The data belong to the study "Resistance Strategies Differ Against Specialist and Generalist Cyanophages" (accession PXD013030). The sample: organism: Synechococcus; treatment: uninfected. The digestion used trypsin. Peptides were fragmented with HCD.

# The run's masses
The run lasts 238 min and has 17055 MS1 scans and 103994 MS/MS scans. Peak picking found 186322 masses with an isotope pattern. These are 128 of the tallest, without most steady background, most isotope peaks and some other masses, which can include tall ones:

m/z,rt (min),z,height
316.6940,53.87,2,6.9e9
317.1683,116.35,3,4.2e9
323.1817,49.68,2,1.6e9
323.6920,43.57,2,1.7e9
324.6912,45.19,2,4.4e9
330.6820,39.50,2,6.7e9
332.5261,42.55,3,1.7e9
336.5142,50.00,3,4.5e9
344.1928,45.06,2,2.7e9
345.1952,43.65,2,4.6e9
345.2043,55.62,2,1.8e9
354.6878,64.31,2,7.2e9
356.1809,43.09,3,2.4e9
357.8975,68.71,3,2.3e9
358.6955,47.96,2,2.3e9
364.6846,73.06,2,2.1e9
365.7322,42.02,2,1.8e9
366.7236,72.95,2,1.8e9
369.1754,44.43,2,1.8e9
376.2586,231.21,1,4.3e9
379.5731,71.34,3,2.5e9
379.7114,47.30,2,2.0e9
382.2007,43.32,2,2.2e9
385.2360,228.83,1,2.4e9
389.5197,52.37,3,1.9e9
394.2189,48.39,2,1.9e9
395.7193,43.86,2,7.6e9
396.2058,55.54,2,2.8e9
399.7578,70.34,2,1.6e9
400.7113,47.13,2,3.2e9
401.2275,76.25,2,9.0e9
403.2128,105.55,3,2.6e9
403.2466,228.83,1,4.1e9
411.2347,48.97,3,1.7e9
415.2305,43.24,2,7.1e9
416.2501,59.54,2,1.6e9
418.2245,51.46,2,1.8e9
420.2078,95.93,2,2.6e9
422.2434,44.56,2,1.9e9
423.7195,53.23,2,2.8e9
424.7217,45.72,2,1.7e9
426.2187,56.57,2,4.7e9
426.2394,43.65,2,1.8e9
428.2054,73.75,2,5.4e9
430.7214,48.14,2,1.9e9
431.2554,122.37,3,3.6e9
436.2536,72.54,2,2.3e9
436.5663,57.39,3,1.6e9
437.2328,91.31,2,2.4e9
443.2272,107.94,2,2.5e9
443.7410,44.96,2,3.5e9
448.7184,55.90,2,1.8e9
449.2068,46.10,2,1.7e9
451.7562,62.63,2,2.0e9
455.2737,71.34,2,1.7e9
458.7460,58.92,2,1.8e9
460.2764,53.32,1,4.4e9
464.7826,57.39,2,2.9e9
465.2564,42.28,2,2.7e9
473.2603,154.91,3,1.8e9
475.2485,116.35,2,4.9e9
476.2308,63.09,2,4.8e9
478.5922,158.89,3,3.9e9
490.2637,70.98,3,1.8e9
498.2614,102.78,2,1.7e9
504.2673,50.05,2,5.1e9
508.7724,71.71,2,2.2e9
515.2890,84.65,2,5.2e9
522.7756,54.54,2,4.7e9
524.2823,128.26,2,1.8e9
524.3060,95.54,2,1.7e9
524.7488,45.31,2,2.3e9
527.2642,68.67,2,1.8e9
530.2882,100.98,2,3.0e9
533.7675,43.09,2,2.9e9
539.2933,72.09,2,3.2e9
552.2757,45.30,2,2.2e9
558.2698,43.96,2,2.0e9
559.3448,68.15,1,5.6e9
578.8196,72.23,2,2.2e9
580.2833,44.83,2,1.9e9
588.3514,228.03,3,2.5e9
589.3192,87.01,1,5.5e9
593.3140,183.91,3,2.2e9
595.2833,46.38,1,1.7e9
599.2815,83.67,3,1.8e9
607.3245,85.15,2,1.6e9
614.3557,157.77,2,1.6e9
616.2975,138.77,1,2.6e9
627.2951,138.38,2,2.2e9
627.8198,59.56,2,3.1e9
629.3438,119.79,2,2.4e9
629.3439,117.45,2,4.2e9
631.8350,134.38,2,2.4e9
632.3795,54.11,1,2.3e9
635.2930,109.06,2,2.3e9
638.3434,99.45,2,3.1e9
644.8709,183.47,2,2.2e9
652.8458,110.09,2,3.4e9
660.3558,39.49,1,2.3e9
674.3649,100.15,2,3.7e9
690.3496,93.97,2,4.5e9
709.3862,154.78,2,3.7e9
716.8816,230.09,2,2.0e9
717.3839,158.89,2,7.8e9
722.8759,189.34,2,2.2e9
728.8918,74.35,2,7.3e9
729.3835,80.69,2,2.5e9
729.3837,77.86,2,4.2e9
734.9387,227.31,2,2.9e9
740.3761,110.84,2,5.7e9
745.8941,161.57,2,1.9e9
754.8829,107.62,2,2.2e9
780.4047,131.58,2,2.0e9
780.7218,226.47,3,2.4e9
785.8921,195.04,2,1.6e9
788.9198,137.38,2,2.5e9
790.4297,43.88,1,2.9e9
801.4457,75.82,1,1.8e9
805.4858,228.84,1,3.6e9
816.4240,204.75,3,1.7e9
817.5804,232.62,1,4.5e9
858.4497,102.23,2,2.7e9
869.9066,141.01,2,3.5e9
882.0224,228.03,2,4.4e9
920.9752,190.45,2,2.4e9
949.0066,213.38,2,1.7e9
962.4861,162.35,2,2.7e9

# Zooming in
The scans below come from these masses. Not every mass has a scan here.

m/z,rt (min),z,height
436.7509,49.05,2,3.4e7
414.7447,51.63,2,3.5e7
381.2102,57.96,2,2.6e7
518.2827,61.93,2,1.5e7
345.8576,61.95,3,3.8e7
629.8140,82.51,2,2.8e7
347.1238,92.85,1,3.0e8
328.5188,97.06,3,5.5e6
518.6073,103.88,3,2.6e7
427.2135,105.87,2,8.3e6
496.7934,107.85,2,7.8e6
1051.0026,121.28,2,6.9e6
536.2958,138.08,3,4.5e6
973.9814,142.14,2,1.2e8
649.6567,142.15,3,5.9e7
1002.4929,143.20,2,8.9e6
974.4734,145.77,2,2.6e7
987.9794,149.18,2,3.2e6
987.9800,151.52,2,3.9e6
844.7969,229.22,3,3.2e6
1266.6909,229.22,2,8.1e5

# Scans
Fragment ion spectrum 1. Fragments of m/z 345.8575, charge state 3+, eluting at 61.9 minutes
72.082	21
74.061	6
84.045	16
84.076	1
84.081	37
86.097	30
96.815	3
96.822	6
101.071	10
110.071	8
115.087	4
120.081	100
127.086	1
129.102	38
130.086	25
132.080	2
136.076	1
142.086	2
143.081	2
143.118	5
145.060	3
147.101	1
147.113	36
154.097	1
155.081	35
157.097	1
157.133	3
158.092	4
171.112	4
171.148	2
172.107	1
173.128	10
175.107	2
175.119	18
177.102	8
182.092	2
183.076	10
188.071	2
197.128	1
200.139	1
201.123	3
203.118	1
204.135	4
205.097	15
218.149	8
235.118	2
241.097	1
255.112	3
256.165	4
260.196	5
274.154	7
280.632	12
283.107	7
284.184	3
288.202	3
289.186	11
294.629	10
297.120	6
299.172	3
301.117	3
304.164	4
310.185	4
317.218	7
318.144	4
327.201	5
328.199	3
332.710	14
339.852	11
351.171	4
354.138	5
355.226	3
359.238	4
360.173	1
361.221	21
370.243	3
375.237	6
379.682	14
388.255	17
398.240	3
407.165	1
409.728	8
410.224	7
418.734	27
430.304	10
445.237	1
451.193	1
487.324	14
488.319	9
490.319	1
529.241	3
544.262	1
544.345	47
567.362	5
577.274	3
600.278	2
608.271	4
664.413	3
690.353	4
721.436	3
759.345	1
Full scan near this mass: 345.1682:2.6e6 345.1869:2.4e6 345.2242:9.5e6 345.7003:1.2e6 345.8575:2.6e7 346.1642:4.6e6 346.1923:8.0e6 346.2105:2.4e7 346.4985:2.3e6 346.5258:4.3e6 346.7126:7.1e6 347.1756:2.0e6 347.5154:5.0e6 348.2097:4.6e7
ID: QAN(+0.98)GPHLGIK (99%)
Interpreted peaks: y1 +K at 147.113; y1++ at 74.061; y2 +I at 260.196; y3 +G at 317.218; y4 +L at 430.304; y5 +H at 567.362; y5++ at 284.184; y6 +P at 664.413; y6++ at 332.710; y7 +G at 721.436; y7++ at 361.221; y8++ +N(+0.98) at 418.734; b7++ at 360.173; y1-H2O at 129.102; y1-NH3 at 130.086; y8-NH3++ at 410.224; b2-H2O at 182.092; b2-NH3 at 183.076; b3-H2O at 297.120; b4-H2O at 354.138; b5-H2O at 451.193; b6-H2O++ at 294.629; b7-H2O++ at 351.171; b8-NH3 at 759.345; b8-H2O++ at 379.682; a1 at 101.071; a2 at 172.107; precursor-H2O+++ at 339.852; internal N(+0.98)GPH at 407.165; imm. Q-NH3 at 84.045; imm. K-NH3 at 84.081; imm. L/I at 86.097; imm. H at 110.071

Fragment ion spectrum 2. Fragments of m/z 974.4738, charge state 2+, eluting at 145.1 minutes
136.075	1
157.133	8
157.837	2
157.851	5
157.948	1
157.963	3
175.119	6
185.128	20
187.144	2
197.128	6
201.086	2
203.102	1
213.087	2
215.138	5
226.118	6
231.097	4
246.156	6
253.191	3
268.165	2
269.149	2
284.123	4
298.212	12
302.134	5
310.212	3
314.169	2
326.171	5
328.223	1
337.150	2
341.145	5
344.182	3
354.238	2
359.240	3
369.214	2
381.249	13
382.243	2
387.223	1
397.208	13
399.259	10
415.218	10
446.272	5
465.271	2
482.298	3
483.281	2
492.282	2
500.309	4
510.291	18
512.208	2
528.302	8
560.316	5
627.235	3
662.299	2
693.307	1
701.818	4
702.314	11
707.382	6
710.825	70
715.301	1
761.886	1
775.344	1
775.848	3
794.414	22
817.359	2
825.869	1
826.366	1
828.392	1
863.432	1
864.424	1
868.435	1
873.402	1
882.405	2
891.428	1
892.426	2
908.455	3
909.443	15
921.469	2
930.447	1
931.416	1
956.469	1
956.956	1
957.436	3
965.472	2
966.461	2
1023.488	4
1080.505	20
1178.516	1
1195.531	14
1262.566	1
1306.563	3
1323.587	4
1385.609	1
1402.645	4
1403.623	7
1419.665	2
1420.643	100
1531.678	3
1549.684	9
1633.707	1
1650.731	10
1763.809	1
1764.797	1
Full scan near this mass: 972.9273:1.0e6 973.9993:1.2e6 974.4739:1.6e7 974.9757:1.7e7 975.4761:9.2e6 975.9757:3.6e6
ID: ALLTEPQDGNN(+0.98)SFNSLAR (75%) / ALLTEPQDGN(+0.98)NSFNSLAR (25%)
These differ only in where the modification sits.
Interpreted peaks (best match): y1 +R at 175.119; y2 +A at 246.156; y3 +L at 359.240; y4 +S at 446.272; y5 +N at 560.316; y6 +F at 707.382; y7 +S at 794.414; y8 +N(+0.98) at 909.443; y9 +N at 1023.488; y10 +G at 1080.505; y11 +D at 1195.531; y12 +Q at 1323.587; y12++ at 662.299; y13 +P at 1420.643; y13++ at 710.825; y14 +E at 1549.684; y14++ at 775.344; y15 +T at 1650.731; y15++ at 825.869; y16 +L at 1763.809; y16++ at 882.405; b2 +AL at 185.128; b3 +L at 298.212; b4 +T at 399.259; b5 +E at 528.302; b8 +PQD at 868.435; y8-H2O at 891.428; y11-NH3 at 1178.516; y12-NH3 at 1306.563; y13-NH3 at 1403.623; y13-H2O++ at 701.818; y13-NH3++ at 702.314; y14-H2O at 1531.678; y15-NH3 at 1633.707; y15-NH3++ at 817.359; y16-H2O++ at 873.402; y17-NH3++ at 930.447; b4-H2O at 381.249; b5-H2O at 510.291; a2 at 157.133; a5 at 500.309; precursor-H2O++ at 965.472; internal LT-CO at 187.144; internal LT-H2O at 197.128; internal TE-CO at 203.102; internal TE-H2O at 213.087; internal LT at 215.138; internal PQ at 226.118; internal TE at 231.097; internal LLT-H2O at 310.212; internal LTE-H2O at 326.171; internal LLT at 328.223; internal PQD at 341.145; internal LTE at 344.182; internal PQDGN at 512.208; internal PQDGNN(+0.98) at 627.235; y15++ iso1 at 826.366

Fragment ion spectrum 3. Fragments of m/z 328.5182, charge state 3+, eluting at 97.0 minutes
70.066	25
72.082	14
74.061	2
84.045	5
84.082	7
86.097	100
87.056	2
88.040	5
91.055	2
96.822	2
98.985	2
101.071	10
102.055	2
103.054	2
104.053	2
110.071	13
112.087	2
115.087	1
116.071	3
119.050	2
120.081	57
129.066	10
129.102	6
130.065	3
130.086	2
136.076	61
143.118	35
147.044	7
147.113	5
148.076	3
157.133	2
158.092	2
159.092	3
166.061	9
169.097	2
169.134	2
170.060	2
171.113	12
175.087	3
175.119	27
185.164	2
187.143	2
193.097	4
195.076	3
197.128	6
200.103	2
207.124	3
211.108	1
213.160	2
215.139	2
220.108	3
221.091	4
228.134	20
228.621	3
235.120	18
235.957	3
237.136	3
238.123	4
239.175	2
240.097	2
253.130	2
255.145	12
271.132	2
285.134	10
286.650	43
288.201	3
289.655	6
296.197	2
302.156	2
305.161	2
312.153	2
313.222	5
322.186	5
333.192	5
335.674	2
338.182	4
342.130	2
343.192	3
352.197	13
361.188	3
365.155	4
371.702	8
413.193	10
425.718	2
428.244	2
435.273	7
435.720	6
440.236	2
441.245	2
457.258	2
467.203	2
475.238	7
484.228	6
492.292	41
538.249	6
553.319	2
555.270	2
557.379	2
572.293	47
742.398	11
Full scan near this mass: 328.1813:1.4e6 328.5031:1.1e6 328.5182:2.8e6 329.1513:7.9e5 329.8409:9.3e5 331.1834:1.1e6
ID: AGLGLPHYR (99%)
Interpreted peaks: y1 +R at 175.119; y2 +Y at 338.182; y3 +H at 475.238; y3++ at 238.123; y4 +P at 572.293; y4++ at 286.650; y5++ +L at 343.192; y6 +G at 742.398; y6++ at 371.702; y7++ +L at 428.244; b2 +AG at 129.066; y1-NH3 at 158.092; y4-NH3 at 555.270; a2 at 101.071; internal GL-CO at 143.118; internal GL at 171.113; internal PH-CO at 207.124; internal GLG at 228.134; internal PH at 235.120; imm. P at 70.066; imm. L/I at 86.097; imm. H at 110.071; imm. R-NH3 at 112.087; imm. Y at 136.076

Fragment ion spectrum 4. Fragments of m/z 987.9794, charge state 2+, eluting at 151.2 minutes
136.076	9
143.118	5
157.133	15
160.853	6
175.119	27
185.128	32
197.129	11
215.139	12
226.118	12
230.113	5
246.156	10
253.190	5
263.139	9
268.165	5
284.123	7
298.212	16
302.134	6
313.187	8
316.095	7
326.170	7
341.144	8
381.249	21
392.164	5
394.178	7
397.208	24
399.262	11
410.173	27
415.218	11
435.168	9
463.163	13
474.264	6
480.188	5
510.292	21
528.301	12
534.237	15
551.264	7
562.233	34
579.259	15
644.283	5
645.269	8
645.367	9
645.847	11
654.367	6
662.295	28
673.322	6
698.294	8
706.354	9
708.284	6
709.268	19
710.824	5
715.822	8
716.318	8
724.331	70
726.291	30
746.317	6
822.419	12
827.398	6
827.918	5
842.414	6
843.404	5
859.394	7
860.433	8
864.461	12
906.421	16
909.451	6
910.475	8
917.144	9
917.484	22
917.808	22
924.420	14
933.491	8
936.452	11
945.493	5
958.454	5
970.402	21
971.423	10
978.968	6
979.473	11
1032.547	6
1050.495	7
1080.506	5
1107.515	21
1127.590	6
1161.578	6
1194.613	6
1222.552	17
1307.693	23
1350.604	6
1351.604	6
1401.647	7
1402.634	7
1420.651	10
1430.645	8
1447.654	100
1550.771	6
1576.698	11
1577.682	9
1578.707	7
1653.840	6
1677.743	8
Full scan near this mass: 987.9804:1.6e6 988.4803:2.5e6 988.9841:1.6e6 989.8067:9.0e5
ID: ALLTEPQDGNNSFNS(+27.99)LAR (80%) / ALLTEPQDGNNS(+27.99)FNSLAR (10%)
These differ only in where the modification sits.
Interpreted peaks (best match): y1 +R at 175.119; y2 +A at 246.156; y4 +S(+27.99)L at 474.264; y8 at 936.452; y9 +N at 1050.495; y10 +G at 1107.515; y11 +D at 1222.552; y12 +Q at 1350.604; y13 +P at 1447.654; y13++ at 724.331; y14 +E at 1576.698; y15 +T at 1677.743; b2 +AL at 185.128; b3 +L at 298.212; b4 +T at 399.262; b5 +E at 528.301; y13-NH3++ at 715.822; b4-H2O at 381.249; b5-H2O at 510.292; a2 at 157.133; precursor-H2O++ at 978.968; precursor-NH3++ at 979.473; internal PQD at 341.144; y13-NH3++ iso1 at 716.318; y12 iso1 at 1351.604

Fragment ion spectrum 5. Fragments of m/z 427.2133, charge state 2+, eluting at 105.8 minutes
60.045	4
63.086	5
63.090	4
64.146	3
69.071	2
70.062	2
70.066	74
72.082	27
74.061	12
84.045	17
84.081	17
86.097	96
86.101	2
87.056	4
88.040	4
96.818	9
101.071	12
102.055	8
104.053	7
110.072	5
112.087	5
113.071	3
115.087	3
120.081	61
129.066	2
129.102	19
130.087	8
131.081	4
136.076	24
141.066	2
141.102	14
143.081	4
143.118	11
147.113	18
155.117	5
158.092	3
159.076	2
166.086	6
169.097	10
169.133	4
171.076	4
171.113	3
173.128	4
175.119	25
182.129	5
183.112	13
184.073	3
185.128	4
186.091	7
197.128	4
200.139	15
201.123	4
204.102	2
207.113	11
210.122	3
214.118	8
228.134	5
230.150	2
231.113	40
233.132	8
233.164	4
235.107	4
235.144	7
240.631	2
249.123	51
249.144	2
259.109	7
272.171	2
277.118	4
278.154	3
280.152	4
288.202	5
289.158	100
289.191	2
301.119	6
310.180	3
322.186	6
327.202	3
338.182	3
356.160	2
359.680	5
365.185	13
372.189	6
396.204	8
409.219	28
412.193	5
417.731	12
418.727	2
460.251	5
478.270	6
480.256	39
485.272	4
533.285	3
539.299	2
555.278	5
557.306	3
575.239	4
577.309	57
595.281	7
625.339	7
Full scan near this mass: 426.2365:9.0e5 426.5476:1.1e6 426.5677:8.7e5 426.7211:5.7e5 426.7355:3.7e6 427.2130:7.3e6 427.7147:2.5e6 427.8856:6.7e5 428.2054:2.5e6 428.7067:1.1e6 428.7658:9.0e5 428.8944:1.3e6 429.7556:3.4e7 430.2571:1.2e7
ID: not identified

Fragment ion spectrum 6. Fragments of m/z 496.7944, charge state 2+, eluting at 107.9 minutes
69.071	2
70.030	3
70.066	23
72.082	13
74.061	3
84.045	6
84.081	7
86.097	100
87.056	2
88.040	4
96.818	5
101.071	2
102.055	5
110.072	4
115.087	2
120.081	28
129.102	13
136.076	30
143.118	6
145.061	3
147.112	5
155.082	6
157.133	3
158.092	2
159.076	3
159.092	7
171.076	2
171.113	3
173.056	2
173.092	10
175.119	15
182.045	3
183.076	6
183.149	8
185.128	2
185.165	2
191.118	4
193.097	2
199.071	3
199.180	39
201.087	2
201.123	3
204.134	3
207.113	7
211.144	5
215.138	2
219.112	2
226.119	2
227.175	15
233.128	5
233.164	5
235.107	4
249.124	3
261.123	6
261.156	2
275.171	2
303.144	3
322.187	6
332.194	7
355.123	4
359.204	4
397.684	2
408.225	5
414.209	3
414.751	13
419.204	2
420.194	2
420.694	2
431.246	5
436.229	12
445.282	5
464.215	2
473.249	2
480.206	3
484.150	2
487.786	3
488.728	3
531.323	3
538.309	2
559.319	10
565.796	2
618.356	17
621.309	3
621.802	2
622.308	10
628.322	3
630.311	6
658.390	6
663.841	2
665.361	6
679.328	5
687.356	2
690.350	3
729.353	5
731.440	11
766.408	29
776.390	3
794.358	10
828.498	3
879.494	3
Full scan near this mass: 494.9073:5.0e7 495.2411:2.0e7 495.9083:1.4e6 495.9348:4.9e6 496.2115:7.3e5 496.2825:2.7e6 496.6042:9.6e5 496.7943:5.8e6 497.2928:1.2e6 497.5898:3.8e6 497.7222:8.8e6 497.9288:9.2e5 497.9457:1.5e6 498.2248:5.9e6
ID: ILTGYLGAGK (95%)
Interpreted peaks: y1 +K at 147.112; y2 +G at 204.134; y3 +A at 275.171; y4 +G at 332.194; y7 +GYL at 665.361; y8 +T at 766.408; y9 +L at 879.494; b2 +IL at 227.175; y1-H2O at 129.102; y9-H2O++ at 431.246; a2 at 199.180; precursor-H2O++ at 487.786; imm. T at 74.061; imm. K-NH3 at 84.081; imm. L/I at 86.097; imm. Y at 136.076

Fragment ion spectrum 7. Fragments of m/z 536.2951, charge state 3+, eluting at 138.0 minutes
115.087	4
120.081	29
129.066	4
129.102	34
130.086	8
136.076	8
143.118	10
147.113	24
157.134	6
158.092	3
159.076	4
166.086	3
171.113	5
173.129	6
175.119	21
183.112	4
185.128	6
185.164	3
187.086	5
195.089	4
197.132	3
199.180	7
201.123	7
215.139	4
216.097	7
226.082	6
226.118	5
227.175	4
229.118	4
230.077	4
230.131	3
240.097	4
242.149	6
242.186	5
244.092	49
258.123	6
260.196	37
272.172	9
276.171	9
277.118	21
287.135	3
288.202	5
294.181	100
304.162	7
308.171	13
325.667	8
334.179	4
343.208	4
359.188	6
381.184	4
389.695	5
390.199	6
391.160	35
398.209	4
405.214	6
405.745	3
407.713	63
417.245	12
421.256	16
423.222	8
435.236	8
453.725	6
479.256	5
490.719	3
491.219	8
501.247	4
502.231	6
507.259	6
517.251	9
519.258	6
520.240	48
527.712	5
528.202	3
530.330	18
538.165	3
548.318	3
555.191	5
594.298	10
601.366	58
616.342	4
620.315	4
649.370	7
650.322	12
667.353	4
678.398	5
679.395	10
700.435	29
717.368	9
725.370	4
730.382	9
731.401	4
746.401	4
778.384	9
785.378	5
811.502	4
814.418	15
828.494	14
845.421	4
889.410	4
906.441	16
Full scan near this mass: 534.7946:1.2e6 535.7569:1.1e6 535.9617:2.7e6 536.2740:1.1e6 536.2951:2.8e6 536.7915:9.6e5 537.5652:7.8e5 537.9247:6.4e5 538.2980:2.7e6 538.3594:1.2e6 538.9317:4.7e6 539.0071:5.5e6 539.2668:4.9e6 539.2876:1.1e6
ID: HGLLNDQQVALIER picked at isotope +1 (99%)
Interpreted peaks: y1 +R at 175.119; y2 +E at 304.162; y3 +I at 417.245; y4 +L at 530.330; y5 +A at 601.366; y6 +V at 700.435; y7 +Q at 828.494; b2 +HG at 195.089; b3 +L at 308.171; b4 +L at 421.256; b6 +ND at 650.322; b6++ at 325.667; b7 +Q at 778.384; b7++ at 389.695; b8 +Q at 906.441; b8++ at 453.725; y1-NH3 at 158.092; y2-NH3 at 287.135; y7-H2O++ at 405.745; b7-NH3++ at 381.184; b8-NH3 at 889.410; b7++ iso1 at 390.199

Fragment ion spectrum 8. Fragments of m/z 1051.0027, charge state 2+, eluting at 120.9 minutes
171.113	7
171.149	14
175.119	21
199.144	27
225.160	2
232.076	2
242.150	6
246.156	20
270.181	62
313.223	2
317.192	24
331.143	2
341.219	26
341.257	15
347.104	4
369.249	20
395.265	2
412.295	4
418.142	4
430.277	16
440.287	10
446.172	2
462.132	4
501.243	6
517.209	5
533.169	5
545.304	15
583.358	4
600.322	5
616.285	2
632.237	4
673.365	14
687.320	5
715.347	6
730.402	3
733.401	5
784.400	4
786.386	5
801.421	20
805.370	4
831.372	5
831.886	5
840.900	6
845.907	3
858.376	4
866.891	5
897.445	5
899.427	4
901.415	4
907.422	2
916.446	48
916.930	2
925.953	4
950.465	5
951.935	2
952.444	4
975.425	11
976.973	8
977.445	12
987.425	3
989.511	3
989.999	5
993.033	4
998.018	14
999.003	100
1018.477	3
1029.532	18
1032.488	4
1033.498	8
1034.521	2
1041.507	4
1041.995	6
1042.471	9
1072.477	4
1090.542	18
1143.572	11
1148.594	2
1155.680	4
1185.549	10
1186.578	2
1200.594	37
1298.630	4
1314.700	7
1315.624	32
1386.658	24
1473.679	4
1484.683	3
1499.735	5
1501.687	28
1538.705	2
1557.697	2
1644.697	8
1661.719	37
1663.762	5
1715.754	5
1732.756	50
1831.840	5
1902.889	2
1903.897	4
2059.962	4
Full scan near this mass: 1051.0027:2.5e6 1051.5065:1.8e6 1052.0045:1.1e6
ID: VVAVAC(+57.02)DADGNIDQQDLAAR (99%)
Interpreted peaks: y1 +R at 175.119; y2 +A at 246.156; y3 +A at 317.192; y4 +L at 430.277; y5 +D at 545.304; y6 +Q at 673.365; y7 +Q at 801.421; y8 +D at 916.446; y9 +I at 1029.532; y10 +N at 1143.572; y11 +G at 1200.594; y12 +D at 1315.624; y13 +A at 1386.658; y14 +D at 1501.687; y15 +C(+57.02) at 1661.719; y16 +A at 1732.756; y16++ at 866.891; y17 +V at 1831.840; y18++ +A at 951.935; b2 +VV at 199.144; b3 +A at 270.181; b4 +V at 369.249; b5 +A at 440.287; b6 +C(+57.02) at 600.322; b7 +D at 715.347; b8 +A at 786.386; b9 +D at 901.415; b11 +GN at 1072.477; b12 +I at 1185.549; y7-NH3 at 784.400; y8-NH3 at 899.427; y15-NH3 at 1644.697; y16-NH3++ at 858.376; b15-H2O at 1538.705; a2 at 171.149; a4 at 341.257; a5 at 412.295; precursor-H2O++ at 1041.995; internal VA at 171.113; internal AC(+57.02) at 232.076; internal AVA at 242.150; internal VAC(+57.02) at 331.143; internal VAVA at 341.219; internal AC(+57.02)D at 347.104; internal AC(+57.02)DA at 418.142; internal VAC(+57.02)D at 446.172; internal C(+57.02)DAD at 462.132; y18++ iso1 at 952.444

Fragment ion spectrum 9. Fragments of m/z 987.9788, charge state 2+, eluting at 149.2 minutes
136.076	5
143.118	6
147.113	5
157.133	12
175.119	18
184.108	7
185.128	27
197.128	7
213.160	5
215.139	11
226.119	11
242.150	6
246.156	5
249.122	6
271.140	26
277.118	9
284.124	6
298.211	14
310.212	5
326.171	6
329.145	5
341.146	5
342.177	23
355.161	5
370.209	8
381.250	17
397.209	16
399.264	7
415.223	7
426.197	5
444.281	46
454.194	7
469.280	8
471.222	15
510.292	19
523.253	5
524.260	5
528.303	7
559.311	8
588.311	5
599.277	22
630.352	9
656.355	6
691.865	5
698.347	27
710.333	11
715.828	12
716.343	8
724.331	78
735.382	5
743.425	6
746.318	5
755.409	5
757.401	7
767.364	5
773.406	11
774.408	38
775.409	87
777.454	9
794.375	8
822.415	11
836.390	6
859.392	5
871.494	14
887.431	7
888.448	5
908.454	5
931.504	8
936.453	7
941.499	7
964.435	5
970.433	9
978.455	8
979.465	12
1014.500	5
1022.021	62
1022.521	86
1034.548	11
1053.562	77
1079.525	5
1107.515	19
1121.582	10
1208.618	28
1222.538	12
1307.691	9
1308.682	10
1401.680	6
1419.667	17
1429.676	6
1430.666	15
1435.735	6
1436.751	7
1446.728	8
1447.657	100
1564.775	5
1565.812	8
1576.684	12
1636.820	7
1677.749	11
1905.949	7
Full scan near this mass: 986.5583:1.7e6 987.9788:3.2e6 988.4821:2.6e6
ID: ALLTEPQDGNNSFNS(+27.99)LAR (85%)
Interpreted peaks: y1 +R at 175.119; y2 +A at 246.156; y5 +NS(+27.99)L at 588.311; y6 +F at 735.382; y7 +S at 822.415; y8 +N at 936.453; y10 +GN at 1107.515; y11 +D at 1222.538; y13 +PQ at 1447.657; y13++ at 724.331; y14 +E at 1576.684; y15 +T at 1677.749; b2 +AL at 185.128; b3 +L at 298.211; b4 +T at 399.264; b5 +E at 528.303; y13-NH3++ at 715.828; b4-H2O at 381.250; b5-H2O at 510.292; a2 at 157.133; precursor-NH3++ at 979.465; internal PQD at 341.146; internal EPQ at 355.161

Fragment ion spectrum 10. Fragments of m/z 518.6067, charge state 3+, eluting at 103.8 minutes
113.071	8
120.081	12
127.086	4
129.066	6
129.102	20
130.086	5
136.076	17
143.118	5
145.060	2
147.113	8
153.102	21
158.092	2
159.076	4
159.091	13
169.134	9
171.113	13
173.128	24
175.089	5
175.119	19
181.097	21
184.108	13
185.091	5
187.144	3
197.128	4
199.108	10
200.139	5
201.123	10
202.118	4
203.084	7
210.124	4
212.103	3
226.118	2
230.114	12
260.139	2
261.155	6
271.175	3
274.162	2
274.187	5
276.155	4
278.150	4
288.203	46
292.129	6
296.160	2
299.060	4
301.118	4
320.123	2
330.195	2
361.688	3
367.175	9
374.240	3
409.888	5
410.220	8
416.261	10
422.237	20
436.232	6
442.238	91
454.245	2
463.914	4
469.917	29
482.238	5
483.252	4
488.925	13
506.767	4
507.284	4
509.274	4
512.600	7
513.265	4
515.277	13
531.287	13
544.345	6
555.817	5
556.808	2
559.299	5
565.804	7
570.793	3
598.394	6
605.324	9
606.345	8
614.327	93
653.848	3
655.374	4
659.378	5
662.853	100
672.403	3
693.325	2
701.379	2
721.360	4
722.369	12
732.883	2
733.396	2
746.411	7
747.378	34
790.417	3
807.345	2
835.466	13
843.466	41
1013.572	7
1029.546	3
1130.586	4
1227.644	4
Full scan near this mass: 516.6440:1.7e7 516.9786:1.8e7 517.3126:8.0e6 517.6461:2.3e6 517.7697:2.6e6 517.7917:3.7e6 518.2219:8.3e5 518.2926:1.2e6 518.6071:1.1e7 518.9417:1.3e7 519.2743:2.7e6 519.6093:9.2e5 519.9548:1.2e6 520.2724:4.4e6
ID: AGTPPTWPSKDQLR (99%)
Interpreted peaks: y1 +R at 175.119; y2 +L at 288.203; y3 +Q at 416.261; y4 +D at 531.287; y5 +K at 659.378; y5++ at 330.195; y6 +S at 746.411; y7 +P at 843.466; y7++ at 422.237; y8 +W at 1029.546; y8++ at 515.277; y9 +T at 1130.586; y9++ at 565.804; y10 +P at 1227.644; y10++ at 614.327; y11++ +P at 662.853; y11+++ at 442.238; b2 +AG at 129.066; b3 +T at 230.114; y1-NH3 at 158.092; y2-NH3 at 271.175; y8-NH3++ at 506.767; y10-H2O++ at 605.324; y11-H2O++ at 653.848; y13-H2O++ at 732.883; b3-H2O at 212.103; a3 at 202.118; precursor-H2O+++ at 512.600; internal GT at 159.076; internal TP-CO at 171.113; internal TP-H2O at 181.097; internal PS at 185.091; internal TP at 199.108; internal TPP-H2O at 278.150; internal TPP at 296.160; internal PPTW at 482.238; imm. W at 159.091

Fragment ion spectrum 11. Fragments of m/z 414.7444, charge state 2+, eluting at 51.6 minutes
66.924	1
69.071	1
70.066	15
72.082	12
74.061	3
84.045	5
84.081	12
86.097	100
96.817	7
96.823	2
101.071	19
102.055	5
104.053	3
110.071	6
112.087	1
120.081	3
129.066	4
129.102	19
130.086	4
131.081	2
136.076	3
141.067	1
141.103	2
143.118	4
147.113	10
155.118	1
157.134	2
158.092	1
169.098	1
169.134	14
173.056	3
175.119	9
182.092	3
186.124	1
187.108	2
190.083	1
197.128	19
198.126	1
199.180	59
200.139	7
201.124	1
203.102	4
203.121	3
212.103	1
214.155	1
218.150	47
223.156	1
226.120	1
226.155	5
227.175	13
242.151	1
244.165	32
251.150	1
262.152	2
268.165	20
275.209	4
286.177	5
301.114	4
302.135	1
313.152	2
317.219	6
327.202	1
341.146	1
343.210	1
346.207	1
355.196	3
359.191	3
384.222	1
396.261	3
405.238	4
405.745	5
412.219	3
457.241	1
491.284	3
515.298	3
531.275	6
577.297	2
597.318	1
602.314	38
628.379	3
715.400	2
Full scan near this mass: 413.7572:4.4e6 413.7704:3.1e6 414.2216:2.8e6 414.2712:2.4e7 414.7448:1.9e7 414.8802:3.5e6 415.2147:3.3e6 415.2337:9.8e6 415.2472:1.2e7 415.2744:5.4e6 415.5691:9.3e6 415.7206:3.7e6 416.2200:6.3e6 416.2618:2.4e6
ID: LIAGTEPK (80%)
Interpreted peaks: y1 +K at 147.113; y2 +P at 244.165; y5 +GTE at 531.275; y6 +A at 602.314; y7 +I at 715.400; b2 +LI at 227.175; y1-H2O at 129.102; y1-NH3 at 130.086; y2-H2O at 226.155; y3-H2O at 355.196; a2 at 199.180; internal AG-CO at 101.071; internal AG at 129.066; internal IAG at 242.151; imm. P at 70.066; imm. T at 74.061; imm. E-H2O at 84.045; imm. K-NH3 at 84.081; imm. L/I at 86.097; imm. E at 102.055

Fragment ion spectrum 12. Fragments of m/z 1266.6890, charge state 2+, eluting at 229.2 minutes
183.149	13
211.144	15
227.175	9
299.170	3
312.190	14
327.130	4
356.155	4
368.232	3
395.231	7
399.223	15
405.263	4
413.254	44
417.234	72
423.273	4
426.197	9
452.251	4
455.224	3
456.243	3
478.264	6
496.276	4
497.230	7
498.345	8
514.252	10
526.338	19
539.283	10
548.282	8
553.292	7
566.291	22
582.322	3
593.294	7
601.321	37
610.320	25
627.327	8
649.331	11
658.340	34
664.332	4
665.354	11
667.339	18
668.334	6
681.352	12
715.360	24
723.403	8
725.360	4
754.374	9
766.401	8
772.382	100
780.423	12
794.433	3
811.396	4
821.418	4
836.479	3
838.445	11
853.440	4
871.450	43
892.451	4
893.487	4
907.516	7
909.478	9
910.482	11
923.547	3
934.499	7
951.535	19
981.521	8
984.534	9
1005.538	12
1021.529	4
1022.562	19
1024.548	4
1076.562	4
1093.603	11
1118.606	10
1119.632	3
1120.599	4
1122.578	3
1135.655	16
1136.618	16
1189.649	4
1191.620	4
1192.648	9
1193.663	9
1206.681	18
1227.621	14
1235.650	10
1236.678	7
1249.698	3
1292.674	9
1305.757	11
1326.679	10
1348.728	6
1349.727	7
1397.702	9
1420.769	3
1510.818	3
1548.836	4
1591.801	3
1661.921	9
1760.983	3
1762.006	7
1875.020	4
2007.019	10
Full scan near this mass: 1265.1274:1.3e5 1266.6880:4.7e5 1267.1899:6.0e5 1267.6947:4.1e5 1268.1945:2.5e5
ID: ILWLPDNVALAVDQIVGGGPSPLTS (99%)
Interpreted peaks: y4 at 417.234; y6 +PS at 601.321; y7 +G at 658.340; y8 +G at 715.360; y9 +G at 772.382; y10 +V at 871.450; y11 +I at 984.534; y13 +DQ at 1227.621; y14 +V at 1326.679; y16 +LA at 1510.818; y21 at 2007.019; b2 +IL at 227.175; b3 +W at 413.254; b4 +L at 526.338; b8 at 951.535; b9 +A at 1022.562; b10 +L at 1135.655; b11 +A at 1206.681; b12 +V at 1305.757; b13 +D at 1420.769; b14 +Q at 1548.836; b15 +I at 1661.921; b16 +V at 1760.983; b18 +GG at 1875.020; y4-H2O at 399.223; y9-H2O at 754.374; y10-H2O at 853.440; b8-NH3 at 934.499; b9-NH3 at 1005.538; b10-NH3 at 1118.606; b11-NH3 at 1189.649; a4 at 498.345; internal LP-CO at 183.149; internal LP at 211.144; internal PLT at 312.190; internal PDN at 327.130; internal PSPL at 395.231; internal PDNV at 426.197; internal VDQI at 456.243; internal PSPLT at 496.276; internal PDNVAL at 610.320

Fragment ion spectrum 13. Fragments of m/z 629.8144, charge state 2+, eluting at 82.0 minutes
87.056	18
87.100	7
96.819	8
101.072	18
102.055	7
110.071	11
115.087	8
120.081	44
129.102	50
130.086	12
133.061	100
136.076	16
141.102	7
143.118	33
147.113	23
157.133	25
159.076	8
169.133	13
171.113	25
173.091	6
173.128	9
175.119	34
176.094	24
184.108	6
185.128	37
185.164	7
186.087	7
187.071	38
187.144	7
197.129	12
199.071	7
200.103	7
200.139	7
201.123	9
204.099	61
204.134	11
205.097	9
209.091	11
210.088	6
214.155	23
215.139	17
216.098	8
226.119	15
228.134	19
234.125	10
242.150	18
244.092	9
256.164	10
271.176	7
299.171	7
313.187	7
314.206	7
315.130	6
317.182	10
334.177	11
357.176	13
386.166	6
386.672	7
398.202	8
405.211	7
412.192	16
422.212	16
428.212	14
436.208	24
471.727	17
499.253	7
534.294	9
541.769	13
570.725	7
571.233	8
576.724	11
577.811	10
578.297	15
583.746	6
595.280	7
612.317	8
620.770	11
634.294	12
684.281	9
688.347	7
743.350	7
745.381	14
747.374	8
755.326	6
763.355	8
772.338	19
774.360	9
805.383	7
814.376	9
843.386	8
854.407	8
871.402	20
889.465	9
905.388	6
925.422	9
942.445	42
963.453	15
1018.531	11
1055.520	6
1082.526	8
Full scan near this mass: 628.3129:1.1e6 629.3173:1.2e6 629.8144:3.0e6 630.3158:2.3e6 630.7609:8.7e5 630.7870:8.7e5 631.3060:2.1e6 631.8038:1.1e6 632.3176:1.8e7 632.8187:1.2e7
ID: AVAQGQC(+57.02)GVALAN (99%)
Interpreted peaks: y1 +N at 133.061; y2 +A at 204.099; y3 +L at 317.182; b2 +AV at 171.113; b3 +A at 242.150; b8 at 772.338; b9 +V at 871.402; b10 +A at 942.445; b11 +L at 1055.520; y2-H2O at 186.087; y2-NH3 at 187.071; y3-H2O at 299.171; b10-NH3 at 925.422; a2 at 143.118; a3 at 214.155; internal GVA at 228.134; internal ALA at 256.164; imm. N at 87.056; imm. Q at 101.072

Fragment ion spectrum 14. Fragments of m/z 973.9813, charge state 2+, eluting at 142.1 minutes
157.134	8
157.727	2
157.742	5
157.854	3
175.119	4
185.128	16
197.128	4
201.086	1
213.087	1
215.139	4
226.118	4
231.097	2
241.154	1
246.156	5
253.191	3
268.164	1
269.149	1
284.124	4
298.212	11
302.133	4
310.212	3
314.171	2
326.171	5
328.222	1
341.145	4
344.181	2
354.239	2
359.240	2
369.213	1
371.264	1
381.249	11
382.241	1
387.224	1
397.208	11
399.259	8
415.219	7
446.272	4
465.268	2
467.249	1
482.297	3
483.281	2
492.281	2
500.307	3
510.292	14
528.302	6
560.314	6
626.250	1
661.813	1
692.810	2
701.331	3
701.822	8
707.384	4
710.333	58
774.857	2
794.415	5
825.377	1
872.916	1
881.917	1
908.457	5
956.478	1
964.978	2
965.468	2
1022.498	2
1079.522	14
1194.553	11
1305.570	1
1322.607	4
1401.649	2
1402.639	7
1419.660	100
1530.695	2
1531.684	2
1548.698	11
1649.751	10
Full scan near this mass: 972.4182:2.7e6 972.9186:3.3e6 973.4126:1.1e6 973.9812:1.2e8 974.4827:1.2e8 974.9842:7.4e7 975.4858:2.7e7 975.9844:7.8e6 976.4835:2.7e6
Against scan 9, this peptide measures about 27.99 Da lighter. The peaks in common include that scan's b2, b3, b4, b5, y1 and y2. Moved by the same mass: that scan's y5 to 560.314, y6 to 707.384, y7 to 794.415, y8 to 908.457, y10 to 1079.522.
ID: ALLTEPQDGNNSFNSLAR (99%)
Interpreted peaks: y1 +R at 175.119; y2 +A at 246.156; y3 +L at 359.240; y4 +S at 446.272; y5 +N at 560.314; y6 +F at 707.384; y7 +S at 794.415; y8 +N at 908.457; y9 +N at 1022.498; y10 +G at 1079.522; y11 +D at 1194.553; y12 +Q at 1322.607; y12++ at 661.813; y13 +P at 1419.660; y13++ at 710.333; y14 +E at 1548.698; y14++ at 774.857; y15 +T at 1649.751; y15++ at 825.377; y16++ +L at 881.917; b2 +AL at 185.128; b3 +L at 298.212; b4 +T at 399.259; b5 +E at 528.302; y12-NH3 at 1305.570; y13-H2O at 1401.649; y13-NH3 at 1402.639; y13-H2O++ at 701.331; y13-NH3++ at 701.822; y14-H2O at 1530.695; y14-NH3 at 1531.684; y16-H2O++ at 872.916; b4-H2O at 381.249; b5-H2O at 510.292; a2 at 157.134; a4 at 371.264; a5 at 500.307; precursor-H2O++ at 964.978; precursor-NH3++ at 965.468; internal LT-H2O at 197.128; internal TE-H2O at 213.087; internal LT at 215.139; internal PQ at 226.118; internal TE at 231.097; internal LLT-H2O at 310.212; internal LTE-H2O at 326.171; internal LLT at 328.222; internal PQD at 341.145; internal LTE at 344.181; internal PQDGNN at 626.250

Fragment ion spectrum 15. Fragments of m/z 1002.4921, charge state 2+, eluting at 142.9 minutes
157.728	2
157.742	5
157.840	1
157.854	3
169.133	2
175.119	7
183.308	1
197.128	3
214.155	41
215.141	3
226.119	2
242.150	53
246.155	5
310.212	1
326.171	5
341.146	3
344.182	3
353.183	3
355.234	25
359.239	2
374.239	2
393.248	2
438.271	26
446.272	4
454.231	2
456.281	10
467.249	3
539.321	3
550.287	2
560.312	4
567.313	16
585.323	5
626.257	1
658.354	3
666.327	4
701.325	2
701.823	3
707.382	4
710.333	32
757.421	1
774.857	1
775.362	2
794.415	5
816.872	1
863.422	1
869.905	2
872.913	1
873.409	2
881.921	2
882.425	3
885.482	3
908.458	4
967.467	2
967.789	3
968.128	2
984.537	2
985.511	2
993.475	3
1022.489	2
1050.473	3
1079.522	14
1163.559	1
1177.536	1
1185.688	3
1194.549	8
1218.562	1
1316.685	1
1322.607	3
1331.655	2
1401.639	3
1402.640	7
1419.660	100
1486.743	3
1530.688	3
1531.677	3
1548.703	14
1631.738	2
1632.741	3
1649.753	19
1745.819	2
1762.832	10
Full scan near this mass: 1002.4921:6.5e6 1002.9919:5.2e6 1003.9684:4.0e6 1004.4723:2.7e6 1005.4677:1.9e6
Against scan 14, this peptide measures about 57.02 Da heavier. Recurring here: that scan's y11, y12, y13, y13++, y14, y14++, y15 and y16++. Moved by the same mass: that scan's b2 to 242.150, b3 to 355.234, b4 to 456.281, b5 to 585.323.
ID: (+57.02)-ALLTEPQDGNNSFNSLAR (70%)
Interpreted peaks: y1 +R at 175.119; y2 +A at 246.155; y3 +L at 359.239; y4 +S at 446.272; y5 +N at 560.312; y6 +F at 707.382; y7 +S at 794.415; y8 +N at 908.458; y10 +GN at 1079.522; y11 +D at 1194.549; y12 +Q at 1322.607; y13 +P at 1419.660; y13++ at 710.333; y14 +E at 1548.703; y14++ at 774.857; y15 +T at 1649.753; y16 +L at 1762.832; y16++ at 881.921; b2 +(+57.02)-AL at 242.150; b3 +L at 355.234; b4 +T at 456.281; b5 +E at 585.323; y13-H2O at 1401.639; y13-NH3 at 1402.640; y13-H2O++ at 701.325; y13-NH3++ at 701.823; y14-H2O at 1530.688; y14-NH3 at 1531.677; y15-H2O at 1631.738; y15-NH3++ at 816.872; y16-NH3 at 1745.819; y16-H2O++ at 872.913; y16-NH3++ at 873.409; b4-H2O at 438.271; b5-H2O at 567.313; a2 at 214.155; internal PQ at 226.119; internal LTE-H2O at 326.171; internal PQD at 341.146; internal LTE at 344.182; internal PQDGNN at 626.257; y14++ iso1 at 775.362; y16++ iso1 at 882.425; y15-H2O iso1 at 1632.741

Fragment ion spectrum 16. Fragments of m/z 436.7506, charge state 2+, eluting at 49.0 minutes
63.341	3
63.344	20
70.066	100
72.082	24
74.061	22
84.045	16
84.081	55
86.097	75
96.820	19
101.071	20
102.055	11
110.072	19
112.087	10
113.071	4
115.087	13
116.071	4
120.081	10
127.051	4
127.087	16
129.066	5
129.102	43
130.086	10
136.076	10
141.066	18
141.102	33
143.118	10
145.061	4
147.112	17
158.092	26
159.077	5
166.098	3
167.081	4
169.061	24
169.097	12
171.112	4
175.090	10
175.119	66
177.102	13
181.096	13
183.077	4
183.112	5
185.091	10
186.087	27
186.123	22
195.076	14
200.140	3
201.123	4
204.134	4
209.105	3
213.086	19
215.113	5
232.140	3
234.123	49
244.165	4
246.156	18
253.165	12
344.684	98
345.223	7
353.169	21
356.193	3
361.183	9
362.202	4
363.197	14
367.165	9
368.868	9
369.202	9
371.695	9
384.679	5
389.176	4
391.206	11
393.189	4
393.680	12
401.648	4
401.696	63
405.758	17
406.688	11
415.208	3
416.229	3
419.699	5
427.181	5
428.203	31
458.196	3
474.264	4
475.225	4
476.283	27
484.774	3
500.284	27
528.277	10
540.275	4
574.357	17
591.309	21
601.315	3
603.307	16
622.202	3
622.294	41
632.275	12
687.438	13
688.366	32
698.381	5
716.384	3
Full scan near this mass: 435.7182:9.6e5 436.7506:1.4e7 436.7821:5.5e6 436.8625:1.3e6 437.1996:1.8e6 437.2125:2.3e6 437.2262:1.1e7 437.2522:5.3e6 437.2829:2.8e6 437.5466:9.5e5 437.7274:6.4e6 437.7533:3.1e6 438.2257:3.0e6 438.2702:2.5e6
ID: LREELGR (70%)
Interpreted peaks: y1 +R at 175.119; y2 +G at 232.140; y3 +L at 345.223; y4 +E at 474.264; y5 +E at 603.307; b4 at 528.277; b6 +LG at 698.381; y1-NH3 at 158.092; y2-NH3 at 215.113; y6-NH3++ at 371.695; b2-NH3 at 253.165; a4 at 500.284; imm. E-H2O at 84.045; imm. L/I at 86.097; imm. E at 102.055; imm. R-NH3 at 112.087

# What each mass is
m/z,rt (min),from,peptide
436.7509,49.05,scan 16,LREELGR (uncertain)
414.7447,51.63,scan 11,LIAGTEPK (uncertain)
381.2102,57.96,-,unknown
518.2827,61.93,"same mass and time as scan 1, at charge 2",QAN(+0.98)GPHLGIK
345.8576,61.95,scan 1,QAN(+0.98)GPHLGIK
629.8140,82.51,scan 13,AVAQGQC(+57.02)GVALAN
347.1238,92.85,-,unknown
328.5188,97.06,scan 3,AGLGLPHYR
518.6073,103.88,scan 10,AGTPPTWPSKDQLR
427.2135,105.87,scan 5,unknown
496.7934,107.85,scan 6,ILTGYLGAGK
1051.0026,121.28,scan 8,VVAVAC(+57.02)DADGNIDQQDLAAR
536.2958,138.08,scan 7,HGLLNDQQVALIER picked at isotope +1
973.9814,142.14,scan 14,ALLTEPQDGNNSFNSLAR
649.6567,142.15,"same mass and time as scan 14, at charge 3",ALLTEPQDGNNSFNSLAR
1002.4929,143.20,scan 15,(+57.02)-ALLTEPQDGNNSFNSLAR (uncertain)
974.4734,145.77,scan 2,ALLTEPQDGNN(+0.98)SFNSLAR (site uncertain)
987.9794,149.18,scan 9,ALLTEPQDGNNSFNS(+27.99)LAR
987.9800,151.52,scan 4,ALLTEPQDGNNSFNS(+27.99)LAR (site uncertain)
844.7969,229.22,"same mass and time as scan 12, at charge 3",ILWLPDNVALAVDQIVGGGPSPLTS
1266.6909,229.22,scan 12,ILWLPDNVALAVDQIVGGGPSPLTS